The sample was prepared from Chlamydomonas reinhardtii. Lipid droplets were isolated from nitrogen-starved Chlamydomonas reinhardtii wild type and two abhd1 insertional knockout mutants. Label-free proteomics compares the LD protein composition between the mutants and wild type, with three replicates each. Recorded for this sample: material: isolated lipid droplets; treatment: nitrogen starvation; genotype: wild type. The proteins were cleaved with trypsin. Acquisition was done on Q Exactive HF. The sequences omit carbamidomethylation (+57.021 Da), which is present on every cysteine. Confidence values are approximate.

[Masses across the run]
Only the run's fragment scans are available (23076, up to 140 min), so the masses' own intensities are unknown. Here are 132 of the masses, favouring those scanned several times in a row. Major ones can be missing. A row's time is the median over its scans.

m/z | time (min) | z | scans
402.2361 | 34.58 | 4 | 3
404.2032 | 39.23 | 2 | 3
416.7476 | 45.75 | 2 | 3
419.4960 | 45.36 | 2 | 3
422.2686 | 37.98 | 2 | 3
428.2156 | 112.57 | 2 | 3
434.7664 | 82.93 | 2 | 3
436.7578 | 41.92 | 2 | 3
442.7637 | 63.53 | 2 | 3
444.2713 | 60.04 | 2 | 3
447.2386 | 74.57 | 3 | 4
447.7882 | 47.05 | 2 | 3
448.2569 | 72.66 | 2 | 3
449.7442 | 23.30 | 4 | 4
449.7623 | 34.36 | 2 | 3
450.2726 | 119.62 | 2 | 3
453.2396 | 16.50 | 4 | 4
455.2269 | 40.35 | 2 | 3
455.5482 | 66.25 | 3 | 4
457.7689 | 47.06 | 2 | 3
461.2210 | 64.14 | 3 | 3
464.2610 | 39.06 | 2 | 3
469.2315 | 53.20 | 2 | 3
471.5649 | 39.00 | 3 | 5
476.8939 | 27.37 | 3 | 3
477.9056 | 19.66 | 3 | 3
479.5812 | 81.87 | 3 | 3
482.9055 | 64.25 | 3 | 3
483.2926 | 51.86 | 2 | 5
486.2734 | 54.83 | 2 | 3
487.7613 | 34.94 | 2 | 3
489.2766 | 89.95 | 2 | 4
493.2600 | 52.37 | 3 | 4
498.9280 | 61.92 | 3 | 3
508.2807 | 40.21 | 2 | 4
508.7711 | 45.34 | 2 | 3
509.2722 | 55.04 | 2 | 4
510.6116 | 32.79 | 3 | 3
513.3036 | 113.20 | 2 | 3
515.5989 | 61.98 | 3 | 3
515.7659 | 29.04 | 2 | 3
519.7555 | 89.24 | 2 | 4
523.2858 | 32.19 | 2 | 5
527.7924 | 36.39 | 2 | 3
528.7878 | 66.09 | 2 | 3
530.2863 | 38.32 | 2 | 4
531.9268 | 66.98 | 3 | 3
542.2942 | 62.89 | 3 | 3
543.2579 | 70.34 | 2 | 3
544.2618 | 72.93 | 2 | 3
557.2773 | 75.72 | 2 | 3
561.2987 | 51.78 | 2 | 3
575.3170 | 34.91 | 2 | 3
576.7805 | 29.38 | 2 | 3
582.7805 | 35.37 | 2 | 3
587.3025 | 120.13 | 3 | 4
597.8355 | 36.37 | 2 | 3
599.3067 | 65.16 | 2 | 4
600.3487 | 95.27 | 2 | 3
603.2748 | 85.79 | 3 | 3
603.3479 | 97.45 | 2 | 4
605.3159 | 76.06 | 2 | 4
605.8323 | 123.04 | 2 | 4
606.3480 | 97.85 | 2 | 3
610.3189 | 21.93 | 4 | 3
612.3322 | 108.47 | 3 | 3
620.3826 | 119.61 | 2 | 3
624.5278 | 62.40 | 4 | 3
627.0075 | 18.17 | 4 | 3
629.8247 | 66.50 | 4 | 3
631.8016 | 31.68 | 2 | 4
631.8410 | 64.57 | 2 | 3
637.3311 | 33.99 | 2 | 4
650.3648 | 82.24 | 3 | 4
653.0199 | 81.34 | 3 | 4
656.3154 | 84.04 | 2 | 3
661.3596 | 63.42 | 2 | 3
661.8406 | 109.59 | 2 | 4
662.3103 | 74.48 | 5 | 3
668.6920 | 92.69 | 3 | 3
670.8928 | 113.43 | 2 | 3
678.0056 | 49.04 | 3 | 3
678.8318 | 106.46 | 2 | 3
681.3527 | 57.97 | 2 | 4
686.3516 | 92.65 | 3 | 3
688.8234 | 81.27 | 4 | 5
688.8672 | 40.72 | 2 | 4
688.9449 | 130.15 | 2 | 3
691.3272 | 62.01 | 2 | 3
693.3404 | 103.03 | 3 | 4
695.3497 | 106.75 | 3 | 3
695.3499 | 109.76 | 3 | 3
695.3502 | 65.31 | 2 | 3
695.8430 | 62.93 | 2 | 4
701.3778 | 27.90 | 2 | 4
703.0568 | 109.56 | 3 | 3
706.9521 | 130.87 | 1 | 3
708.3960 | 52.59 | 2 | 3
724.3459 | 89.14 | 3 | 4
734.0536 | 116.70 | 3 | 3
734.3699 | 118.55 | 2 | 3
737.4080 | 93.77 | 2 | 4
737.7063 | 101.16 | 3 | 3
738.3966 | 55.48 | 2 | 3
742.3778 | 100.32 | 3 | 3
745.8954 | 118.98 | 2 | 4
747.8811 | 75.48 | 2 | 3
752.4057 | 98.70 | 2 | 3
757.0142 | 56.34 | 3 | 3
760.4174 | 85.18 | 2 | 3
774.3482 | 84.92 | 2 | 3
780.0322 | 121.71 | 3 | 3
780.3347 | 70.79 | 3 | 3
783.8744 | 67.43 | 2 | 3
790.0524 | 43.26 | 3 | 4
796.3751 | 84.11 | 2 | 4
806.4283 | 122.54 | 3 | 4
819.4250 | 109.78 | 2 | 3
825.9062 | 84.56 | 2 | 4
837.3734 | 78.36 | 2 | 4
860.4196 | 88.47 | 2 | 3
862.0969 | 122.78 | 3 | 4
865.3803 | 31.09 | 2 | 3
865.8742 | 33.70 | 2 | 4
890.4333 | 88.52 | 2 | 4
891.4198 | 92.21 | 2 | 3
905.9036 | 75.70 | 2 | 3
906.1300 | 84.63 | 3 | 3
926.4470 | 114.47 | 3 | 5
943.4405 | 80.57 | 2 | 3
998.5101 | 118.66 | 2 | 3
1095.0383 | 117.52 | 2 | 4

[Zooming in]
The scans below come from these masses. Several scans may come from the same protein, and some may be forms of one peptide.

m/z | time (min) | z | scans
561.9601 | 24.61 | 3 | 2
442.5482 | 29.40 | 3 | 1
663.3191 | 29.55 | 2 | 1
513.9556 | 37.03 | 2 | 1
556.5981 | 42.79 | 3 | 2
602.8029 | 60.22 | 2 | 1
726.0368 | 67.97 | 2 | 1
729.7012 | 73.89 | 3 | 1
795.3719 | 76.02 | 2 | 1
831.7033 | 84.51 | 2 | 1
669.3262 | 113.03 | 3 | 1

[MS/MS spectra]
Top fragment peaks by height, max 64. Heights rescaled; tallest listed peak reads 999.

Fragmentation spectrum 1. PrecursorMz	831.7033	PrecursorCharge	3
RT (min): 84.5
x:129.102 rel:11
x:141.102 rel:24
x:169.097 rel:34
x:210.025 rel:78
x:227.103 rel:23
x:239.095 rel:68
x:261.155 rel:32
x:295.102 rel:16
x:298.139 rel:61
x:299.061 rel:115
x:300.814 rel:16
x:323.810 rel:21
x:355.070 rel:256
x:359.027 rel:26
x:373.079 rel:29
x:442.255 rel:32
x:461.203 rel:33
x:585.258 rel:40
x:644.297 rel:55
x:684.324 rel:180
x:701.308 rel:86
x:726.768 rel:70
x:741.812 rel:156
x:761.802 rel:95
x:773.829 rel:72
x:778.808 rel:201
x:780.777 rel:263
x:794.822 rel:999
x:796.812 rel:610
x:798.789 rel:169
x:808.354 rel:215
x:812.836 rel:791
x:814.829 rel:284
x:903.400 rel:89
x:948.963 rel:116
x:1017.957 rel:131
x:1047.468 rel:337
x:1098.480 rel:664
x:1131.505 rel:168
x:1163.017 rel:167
Ions assigned:
| m/z | ion |
|---|---|
| 261.155 | y3 |
| 644.297 | y8 |
| 1098.480 | y21²⁺ |
| 1163.017 | y22²⁺ |
| 169.097 | b2 |
| 298.139 | b3 |
| 461.203 | b4 |
| 129.102 | y1-H2O |
| 141.102 | a2 |
Ranking: {"APEYYDEIQSHIAM(ox)QGGPGGDGGK": "90%"}
From: Uncharacterized protein (CHLRE_12g534600v5, A8IVN6)

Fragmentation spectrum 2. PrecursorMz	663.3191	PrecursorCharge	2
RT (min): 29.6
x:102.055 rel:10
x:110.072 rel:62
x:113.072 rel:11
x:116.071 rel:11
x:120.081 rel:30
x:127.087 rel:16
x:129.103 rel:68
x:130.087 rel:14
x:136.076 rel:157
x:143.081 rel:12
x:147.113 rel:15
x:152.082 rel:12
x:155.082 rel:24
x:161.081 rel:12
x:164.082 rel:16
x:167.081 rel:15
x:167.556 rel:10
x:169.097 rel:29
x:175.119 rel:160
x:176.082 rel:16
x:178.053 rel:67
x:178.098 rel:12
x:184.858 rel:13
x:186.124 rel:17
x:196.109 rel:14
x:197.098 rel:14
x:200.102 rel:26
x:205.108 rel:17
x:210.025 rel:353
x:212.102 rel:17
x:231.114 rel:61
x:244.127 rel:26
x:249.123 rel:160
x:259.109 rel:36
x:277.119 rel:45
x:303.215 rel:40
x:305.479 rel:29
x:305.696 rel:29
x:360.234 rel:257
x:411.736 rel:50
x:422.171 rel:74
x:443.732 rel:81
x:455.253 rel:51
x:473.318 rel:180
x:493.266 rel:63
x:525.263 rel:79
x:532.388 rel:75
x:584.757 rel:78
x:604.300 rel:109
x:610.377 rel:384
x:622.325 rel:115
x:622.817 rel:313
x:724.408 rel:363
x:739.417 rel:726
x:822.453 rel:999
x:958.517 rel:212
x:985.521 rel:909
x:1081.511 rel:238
Ions assigned:
| m/z | ion |
|---|---|
| 175.119 | y1 |
| 303.215 | y2 |
| 360.234 | y3 |
| 473.318 | y4 |
| 610.377 | y5 |
| 305.696 | y5²⁺ |
| 739.417 | y6 |
| 443.732 | y7²⁺ |
| 525.263 | y8²⁺ |
| 277.119 | b2 |
| 822.453 | y7-CH4SO |
| 411.736 | y7-CH4SO²⁺ |
| 985.521 | y8-CH4SO |
| 493.266 | y8-CH4SO²⁺ |
| 259.109 | b2-H2O |
| 422.171 | b3-H2O |
| 102.055 | a1 |
| 249.123 | a2 |
| 110.072 | Imm-H |
| 120.081 | Imm-F |
| 136.076 | Imm-Y |
Ranking: {"EFYM(ox)EHIGKR": "99%"}
From: Cytochrome c oxidase subunit 3 (cox3, Q9FV97)

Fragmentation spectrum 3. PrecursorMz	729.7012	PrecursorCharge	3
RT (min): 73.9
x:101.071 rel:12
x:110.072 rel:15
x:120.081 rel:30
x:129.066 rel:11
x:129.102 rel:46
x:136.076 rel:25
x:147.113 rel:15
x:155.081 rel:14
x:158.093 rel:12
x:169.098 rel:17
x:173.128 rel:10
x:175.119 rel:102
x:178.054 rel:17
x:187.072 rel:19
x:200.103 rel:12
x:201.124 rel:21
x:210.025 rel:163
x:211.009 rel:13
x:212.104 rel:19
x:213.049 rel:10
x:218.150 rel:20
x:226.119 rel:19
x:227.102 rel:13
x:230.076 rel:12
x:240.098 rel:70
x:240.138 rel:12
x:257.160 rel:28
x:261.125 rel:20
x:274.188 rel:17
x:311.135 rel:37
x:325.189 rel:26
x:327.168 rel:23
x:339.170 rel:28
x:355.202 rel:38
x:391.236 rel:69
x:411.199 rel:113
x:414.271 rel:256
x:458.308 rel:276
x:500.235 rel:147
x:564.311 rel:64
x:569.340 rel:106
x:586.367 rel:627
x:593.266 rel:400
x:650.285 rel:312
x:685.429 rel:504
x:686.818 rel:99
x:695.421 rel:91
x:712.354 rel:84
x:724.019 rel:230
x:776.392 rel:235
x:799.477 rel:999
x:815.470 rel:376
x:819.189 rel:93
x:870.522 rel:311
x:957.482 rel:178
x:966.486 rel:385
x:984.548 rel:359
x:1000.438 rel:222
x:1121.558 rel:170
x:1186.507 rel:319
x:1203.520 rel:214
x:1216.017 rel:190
Ions assigned:
| m/z | ion |
|---|---|
| 175.119 | y1 |
| 274.188 | y2 |
| 458.308 | y4 |
| 586.367 | y5 |
| 685.429 | y6 |
| 799.477 | y7 |
| 870.522 | y8 |
| 984.548 | y9 |
| 1203.520 | b10 |
| 158.093 | y1-NH3 |
| 257.160 | y2-NH3 |
| 569.340 | y5-NH3 |
| 957.482 | y17-NH3²⁺ |
| 240.098 | b2-NH3 |
| 311.135 | b3-NH3 |
| 1000.438 | b8-NH3 |
| 500.235 | b8-H2O²⁺ |
| 1186.507 | b10-NH3 |
| 593.266 | b10-H2O²⁺ |
| 650.285 | b11-H2O²⁺ |
| 101.071 | a1 |
| 724.019 | p-NH3³⁺ |
| 187.072 | internal-AD |
| 200.103 | internal-QA |
| 230.076 | internal-DN |
| 120.081 | Imm-F |
Ranking: {"QQAQREFEADNANVQALVR": "90%"}
From: Uncharacterized protein (CHLRE_12g534600v5, A8IVN6)

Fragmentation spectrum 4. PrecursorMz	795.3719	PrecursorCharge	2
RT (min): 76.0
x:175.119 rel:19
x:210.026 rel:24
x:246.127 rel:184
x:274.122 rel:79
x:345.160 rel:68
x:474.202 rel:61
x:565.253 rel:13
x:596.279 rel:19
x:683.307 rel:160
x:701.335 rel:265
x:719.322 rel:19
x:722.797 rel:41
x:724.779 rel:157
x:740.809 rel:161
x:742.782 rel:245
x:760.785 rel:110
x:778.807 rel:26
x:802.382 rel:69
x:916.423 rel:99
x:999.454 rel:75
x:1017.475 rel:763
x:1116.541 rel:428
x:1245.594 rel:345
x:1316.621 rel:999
Ions assigned:
| m/z | ion |
|---|---|
| 175.119 | y1 |
| 701.335 | y5 |
| 802.382 | y6 |
| 916.423 | y7 |
| 1017.475 | y8 |
| 1116.541 | y9 |
| 1245.594 | y10 |
| 1316.621 | y11 |
| 274.122 | b2 |
| 345.160 | b3 |
| 474.202 | b4 |
| 999.454 | y8-H2O |
| 246.127 | a2 |
Ranking: {"CIAEVTNTPWNER": "99%"}
From: DUF1365-domain-containing protein (CHLRE_06g269300v5, A0A2K3DN87)

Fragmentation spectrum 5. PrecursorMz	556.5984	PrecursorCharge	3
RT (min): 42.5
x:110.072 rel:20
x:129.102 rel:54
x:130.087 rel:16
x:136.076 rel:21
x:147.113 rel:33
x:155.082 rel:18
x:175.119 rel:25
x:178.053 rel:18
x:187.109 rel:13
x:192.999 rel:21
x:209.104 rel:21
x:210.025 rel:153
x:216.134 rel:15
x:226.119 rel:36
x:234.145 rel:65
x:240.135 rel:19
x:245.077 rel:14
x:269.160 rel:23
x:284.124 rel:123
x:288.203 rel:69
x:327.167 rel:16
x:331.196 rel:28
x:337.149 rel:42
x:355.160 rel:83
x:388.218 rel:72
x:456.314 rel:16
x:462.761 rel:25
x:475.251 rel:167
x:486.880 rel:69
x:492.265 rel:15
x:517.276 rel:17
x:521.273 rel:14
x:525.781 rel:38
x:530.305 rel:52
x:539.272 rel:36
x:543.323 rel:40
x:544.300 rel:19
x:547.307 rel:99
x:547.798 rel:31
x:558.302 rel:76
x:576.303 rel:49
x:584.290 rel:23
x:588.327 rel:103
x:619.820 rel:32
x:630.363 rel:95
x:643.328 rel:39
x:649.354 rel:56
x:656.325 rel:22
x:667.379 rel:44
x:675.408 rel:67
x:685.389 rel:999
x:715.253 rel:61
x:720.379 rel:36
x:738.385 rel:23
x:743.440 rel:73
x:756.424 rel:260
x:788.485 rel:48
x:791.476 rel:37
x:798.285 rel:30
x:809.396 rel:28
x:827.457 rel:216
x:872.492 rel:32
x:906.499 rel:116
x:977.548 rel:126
Ions assigned:
| m/z | ion |
|---|---|
| 147.113 | y1 |
| 234.145 | y2 |
| 547.307 | y5 |
| 675.408 | y6 |
| 788.485 | y7 |
| 525.781 | y9²⁺ |
| 576.303 | y10²⁺ |
| 619.820 | y11²⁺ |
| 129.102 | y1-H2O |
| 130.087 | y1-NH3 |
| 216.134 | y2-H2O |
| 544.300 | y10-CH4SO²⁺ |
| 715.253 | b7-H2O |
Ranking: {"QGDESTDM(ox)IKEAISK": "90%"}
From: Uncharacterized protein (CHLRE_12g534600v5, A8IVN6)

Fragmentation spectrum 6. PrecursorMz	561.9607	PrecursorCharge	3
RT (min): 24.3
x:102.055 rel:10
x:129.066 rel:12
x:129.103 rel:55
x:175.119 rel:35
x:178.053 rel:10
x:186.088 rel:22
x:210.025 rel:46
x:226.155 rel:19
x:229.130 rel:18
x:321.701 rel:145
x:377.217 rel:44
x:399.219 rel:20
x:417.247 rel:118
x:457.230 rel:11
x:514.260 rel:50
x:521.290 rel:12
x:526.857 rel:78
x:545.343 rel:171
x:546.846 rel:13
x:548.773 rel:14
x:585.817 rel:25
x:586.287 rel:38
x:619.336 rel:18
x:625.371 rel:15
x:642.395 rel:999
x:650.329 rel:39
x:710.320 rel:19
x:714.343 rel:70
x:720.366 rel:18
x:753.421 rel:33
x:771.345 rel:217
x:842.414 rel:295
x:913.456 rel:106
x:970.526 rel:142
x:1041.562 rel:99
Ions assigned:
| m/z | ion |
|---|---|
| 175.119 | y1 |
| 417.247 | y3 |
| 545.343 | y4 |
| 642.395 | y5 |
| 321.701 | y5²⁺ |
| 970.526 | y9 |
| 521.290 | y10²⁺ |
| 585.817 | y11²⁺ |
| 650.329 | y12²⁺ |
| 129.066 | b2 |
| 186.088 | b3 |
| 514.260 | b6 |
| 714.343 | b8 |
| 625.371 | y5-NH3 |
| 753.421 | y6-H2O |
| 377.217 | y6-H2O²⁺ |
| 226.155 | internal-PK |
| 102.055 | Imm-E |
Ranking: {"GAGAKEEAGAAEPKLER": "99%"}
From: DUF1365-domain-containing protein (CHLRE_06g269300v5, A0A2K3DN87)

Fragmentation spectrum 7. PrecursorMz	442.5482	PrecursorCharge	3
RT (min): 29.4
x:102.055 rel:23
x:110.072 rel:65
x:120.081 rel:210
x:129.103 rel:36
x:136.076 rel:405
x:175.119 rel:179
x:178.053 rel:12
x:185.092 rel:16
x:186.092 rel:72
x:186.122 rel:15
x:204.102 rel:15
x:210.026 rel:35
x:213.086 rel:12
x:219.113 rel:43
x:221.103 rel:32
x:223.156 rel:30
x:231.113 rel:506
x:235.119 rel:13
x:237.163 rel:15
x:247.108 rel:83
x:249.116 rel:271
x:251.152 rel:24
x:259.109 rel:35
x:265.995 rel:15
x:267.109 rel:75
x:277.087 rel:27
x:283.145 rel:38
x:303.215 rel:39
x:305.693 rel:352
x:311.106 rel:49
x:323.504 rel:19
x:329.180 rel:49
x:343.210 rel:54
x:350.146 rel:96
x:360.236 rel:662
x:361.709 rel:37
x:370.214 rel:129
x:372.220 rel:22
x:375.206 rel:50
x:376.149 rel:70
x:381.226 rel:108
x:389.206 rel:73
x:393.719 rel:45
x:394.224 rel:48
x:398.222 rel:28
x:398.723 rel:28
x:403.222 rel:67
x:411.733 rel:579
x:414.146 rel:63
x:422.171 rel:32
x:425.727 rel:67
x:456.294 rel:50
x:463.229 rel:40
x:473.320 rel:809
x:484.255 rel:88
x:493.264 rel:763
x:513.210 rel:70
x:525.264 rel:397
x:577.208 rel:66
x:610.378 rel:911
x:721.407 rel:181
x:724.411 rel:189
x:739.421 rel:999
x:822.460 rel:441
The same neutral mass as scan 2, at another charge and at about the same time. Recurring here: scan 2's y1, y2, y3, y4, y5, y5²⁺, y6 and y8²⁺.
Ions assigned:
| m/z | ion |
|---|---|
| 175.119 | y1 |
| 303.215 | y2 |
| 360.236 | y3 |
| 473.320 | y4 |
| 237.163 | y4²⁺ |
| 610.378 | y5 |
| 305.693 | y5²⁺ |
| 739.421 | y6 |
| 370.214 | y6²⁺ |
| 525.264 | y8²⁺ |
| 343.210 | y3-NH3 |
| 456.294 | y4-NH3 |
| 721.407 | y6-H2O |
| 822.460 | y7-CH4SO |
| 493.264 | y8-CH4SO²⁺ |
| 259.109 | b2-H2O |
| 422.171 | b3-H2O |
| 102.055 | a1 |
| 223.156 | internal-HI-CO |
| 251.152 | internal-HI |
| 267.109 | internal-EH |
| 277.087 | internal-M(ox)E |
| 311.106 | internal-YM(ox) |
| 414.146 | internal-M(ox)EH |
| 577.208 | internal-YM(ox)EH |
| 110.072 | Imm-H |
| 120.081 | Imm-F |
| 136.076 | Imm-Y |
Ranking: {"EFYM(ox)EHIGKR": "99%"}
From: Cytochrome c oxidase subunit 3 (cox3, Q9FV97)

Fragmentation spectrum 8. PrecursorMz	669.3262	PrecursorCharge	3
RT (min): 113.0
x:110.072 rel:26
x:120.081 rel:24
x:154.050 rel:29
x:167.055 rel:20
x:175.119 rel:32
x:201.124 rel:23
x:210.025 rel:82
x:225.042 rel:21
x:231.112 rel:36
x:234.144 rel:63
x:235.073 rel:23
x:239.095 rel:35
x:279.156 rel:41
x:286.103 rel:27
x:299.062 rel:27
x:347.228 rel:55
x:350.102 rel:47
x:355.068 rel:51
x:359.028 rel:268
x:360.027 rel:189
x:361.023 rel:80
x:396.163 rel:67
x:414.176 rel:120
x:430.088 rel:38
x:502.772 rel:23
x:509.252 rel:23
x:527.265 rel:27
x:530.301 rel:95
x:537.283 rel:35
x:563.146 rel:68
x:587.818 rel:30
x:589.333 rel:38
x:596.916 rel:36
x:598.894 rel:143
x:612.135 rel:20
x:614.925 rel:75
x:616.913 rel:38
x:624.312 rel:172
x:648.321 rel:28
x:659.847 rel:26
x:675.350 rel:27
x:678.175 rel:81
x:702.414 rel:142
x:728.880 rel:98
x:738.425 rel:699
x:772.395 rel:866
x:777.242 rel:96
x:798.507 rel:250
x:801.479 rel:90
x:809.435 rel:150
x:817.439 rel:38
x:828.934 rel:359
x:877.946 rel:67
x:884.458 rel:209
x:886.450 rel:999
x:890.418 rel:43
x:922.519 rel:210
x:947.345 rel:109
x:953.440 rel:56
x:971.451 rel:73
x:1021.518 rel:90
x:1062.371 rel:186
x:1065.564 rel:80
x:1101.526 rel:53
Ions assigned:
| m/z | ion |
|---|---|
| 175.119 | y1 |
| 537.283 | y4 |
| 624.312 | y5 |
| 884.458 | y7 |
| 728.880 | y12²⁺ |
| 772.395 | y13²⁺ |
| 828.934 | y14²⁺ |
| 886.450 | y15²⁺ |
| 235.073 | b2 |
| 350.102 | b3 |
| 877.946 | y15-NH3²⁺ |
| 286.103 | b3-CH4SO |
| 120.081 | Imm-F |
Ranking: {"SM(ox)DISSLRTDFISFNTR": "99%"}
From: Uncharacterized protein (CHLRE_03g183050v5, A8JH76)
Likely interfering peptide: GLLEDPRVNAHVLAELTR, 3+, precursor 668.37. Ions: y5 589.333, y6 702.414, y7 801.479, b10 1065.564

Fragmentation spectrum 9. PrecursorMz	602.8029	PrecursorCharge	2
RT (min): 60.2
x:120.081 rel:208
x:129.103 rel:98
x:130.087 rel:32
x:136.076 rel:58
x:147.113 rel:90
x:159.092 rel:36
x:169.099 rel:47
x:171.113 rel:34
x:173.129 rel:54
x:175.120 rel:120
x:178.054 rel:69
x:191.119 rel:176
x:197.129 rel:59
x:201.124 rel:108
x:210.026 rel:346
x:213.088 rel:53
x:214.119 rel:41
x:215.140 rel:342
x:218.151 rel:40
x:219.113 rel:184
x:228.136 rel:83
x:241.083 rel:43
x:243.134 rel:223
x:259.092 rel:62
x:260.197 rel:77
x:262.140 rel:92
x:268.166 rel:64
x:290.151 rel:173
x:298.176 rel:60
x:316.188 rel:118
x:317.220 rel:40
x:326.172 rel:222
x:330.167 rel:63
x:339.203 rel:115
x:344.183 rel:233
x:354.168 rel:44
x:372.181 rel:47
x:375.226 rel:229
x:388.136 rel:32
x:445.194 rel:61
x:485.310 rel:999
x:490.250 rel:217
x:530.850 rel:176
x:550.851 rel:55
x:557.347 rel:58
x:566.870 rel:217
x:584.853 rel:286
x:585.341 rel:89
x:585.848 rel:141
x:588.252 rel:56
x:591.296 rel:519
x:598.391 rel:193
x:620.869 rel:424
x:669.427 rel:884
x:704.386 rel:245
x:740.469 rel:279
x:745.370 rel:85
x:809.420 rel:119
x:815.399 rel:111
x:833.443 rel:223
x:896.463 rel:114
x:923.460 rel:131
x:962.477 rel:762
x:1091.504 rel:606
Ions assigned:
| m/z | ion |
|---|---|
| 147.113 | y1 |
| 262.140 | y2 |
| 375.226 | y3 |
| 490.250 | y4 |
| 591.296 | y5 |
| 704.386 | y6 |
| 962.477 | y8 |
| 1091.504 | y9 |
| 243.134 | b2 |
| 372.181 | b3 |
| 129.103 | y1-H2O |
| 130.087 | y1-NH3 |
| 354.168 | b3-H2O |
| 215.140 | a2 |
| 344.183 | a3 |
| 330.167 | internal-LTD |
| 388.136 | internal-EEE |
| 445.194 | internal-TDLD |
Ranking: {"IEEELTDLDK": "99%"}
From: Calcium uniporter protein C-terminal domain-containing protein (CHLRE_17g729200v5, A0A2K3CQU7)

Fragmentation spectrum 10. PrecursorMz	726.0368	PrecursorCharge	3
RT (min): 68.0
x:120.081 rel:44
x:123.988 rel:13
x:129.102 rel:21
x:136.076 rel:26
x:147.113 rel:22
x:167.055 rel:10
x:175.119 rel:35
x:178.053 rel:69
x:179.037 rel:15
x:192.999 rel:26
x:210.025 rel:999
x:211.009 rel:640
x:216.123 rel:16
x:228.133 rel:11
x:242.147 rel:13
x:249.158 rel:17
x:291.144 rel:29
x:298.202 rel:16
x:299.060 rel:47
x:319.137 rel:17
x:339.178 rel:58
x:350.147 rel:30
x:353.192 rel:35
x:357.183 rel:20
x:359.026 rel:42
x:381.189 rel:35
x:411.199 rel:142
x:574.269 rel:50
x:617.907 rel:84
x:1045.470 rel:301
Ions assigned: no ion series assigned
Ranking: not identified

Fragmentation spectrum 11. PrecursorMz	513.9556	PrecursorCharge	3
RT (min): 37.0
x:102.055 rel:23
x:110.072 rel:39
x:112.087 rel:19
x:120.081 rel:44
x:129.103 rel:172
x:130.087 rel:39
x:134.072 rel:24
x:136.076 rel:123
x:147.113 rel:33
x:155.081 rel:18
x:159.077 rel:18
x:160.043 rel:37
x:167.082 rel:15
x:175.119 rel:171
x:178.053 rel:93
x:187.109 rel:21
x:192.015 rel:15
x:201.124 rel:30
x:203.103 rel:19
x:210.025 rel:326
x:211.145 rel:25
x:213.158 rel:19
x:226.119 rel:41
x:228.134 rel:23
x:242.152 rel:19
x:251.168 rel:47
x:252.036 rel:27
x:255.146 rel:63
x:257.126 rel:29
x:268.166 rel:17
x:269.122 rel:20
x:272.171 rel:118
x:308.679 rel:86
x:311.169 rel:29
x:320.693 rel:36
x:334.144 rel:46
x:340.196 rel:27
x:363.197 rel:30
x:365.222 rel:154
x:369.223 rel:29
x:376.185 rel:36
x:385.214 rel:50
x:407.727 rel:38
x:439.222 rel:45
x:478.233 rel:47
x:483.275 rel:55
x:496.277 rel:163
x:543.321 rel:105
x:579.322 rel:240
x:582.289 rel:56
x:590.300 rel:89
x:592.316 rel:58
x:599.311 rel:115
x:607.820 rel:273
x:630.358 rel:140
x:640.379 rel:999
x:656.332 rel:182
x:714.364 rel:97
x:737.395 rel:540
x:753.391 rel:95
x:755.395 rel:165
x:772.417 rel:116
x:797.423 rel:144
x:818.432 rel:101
Ions assigned:
| m/z | ion |
|---|---|
| 175.119 | y1 |
| 272.171 | y2 |
| 543.321 | y5 |
| 640.379 | y6 |
| 320.693 | y6²⁺ |
| 755.395 | y7 |
| 255.146 | y2-NH3 |
| 737.395 | y7-H2O |
| 483.275 | y9-NH3²⁺ |
| 112.087 | Imm-R-NH3 |
Ranking: {"KLSDNKVDPSAIPR": "90%"}
From: Hydroxyproline O-arabinosyltransferase-like domain-containing protein (CHLRE_12g531450v5, A8IVX4)

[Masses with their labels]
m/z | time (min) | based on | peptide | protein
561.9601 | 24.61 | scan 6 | GAGAKEEAGAAEPKLER | DUF1365-domain-containing protein (A0A2K3DN87)
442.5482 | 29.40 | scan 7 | EFYM(ox)EHIGKR | cox3
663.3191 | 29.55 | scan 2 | EFYM(ox)EHIGKR | cox3
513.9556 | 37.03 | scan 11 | KLSDNKVDPSAIPR | Hydroxyproline O-arabinosyltransferase-like domain-containing protein (A8IVX4)
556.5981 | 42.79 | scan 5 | QGDESTDM(ox)IKEAISK | Uncharacterized protein (A8IVN6)
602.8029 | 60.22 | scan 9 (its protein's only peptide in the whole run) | IEEELTDLDK | Calcium uniporter protein C-terminal domain-containing protein (A0A2K3CQU7) (rests on one peptide)
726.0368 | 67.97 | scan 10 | unassigned | -
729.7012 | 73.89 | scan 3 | QQAQREFEADNANVQALVR | Uncharacterized protein (A8IVN6)
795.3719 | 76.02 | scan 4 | CIAEVTNTPWNER | DUF1365-domain-containing protein (A0A2K3DN87)
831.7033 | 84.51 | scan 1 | APEYYDEIQSHIAM(ox)QGGPGGDGGK | Uncharacterized protein (A8IVN6)
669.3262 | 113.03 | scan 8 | SM(ox)DISSLRTDFISFNTR | Uncharacterized protein (A8JH76)

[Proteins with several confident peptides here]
- Scans 1, 3 and 5: 3 peptides of Uncharacterized protein (CHLRE_12g534600v5, A8IVN6). These scans cover residues 19-37, 50-64 and 133-156 of its 201 residues.
- Scans 4 and 6: 2 peptides of DUF1365-domain-containing protein (CHLRE_06g269300v5, A0A2K3DN87). These scans cover residues 73-102 of its 359 residues.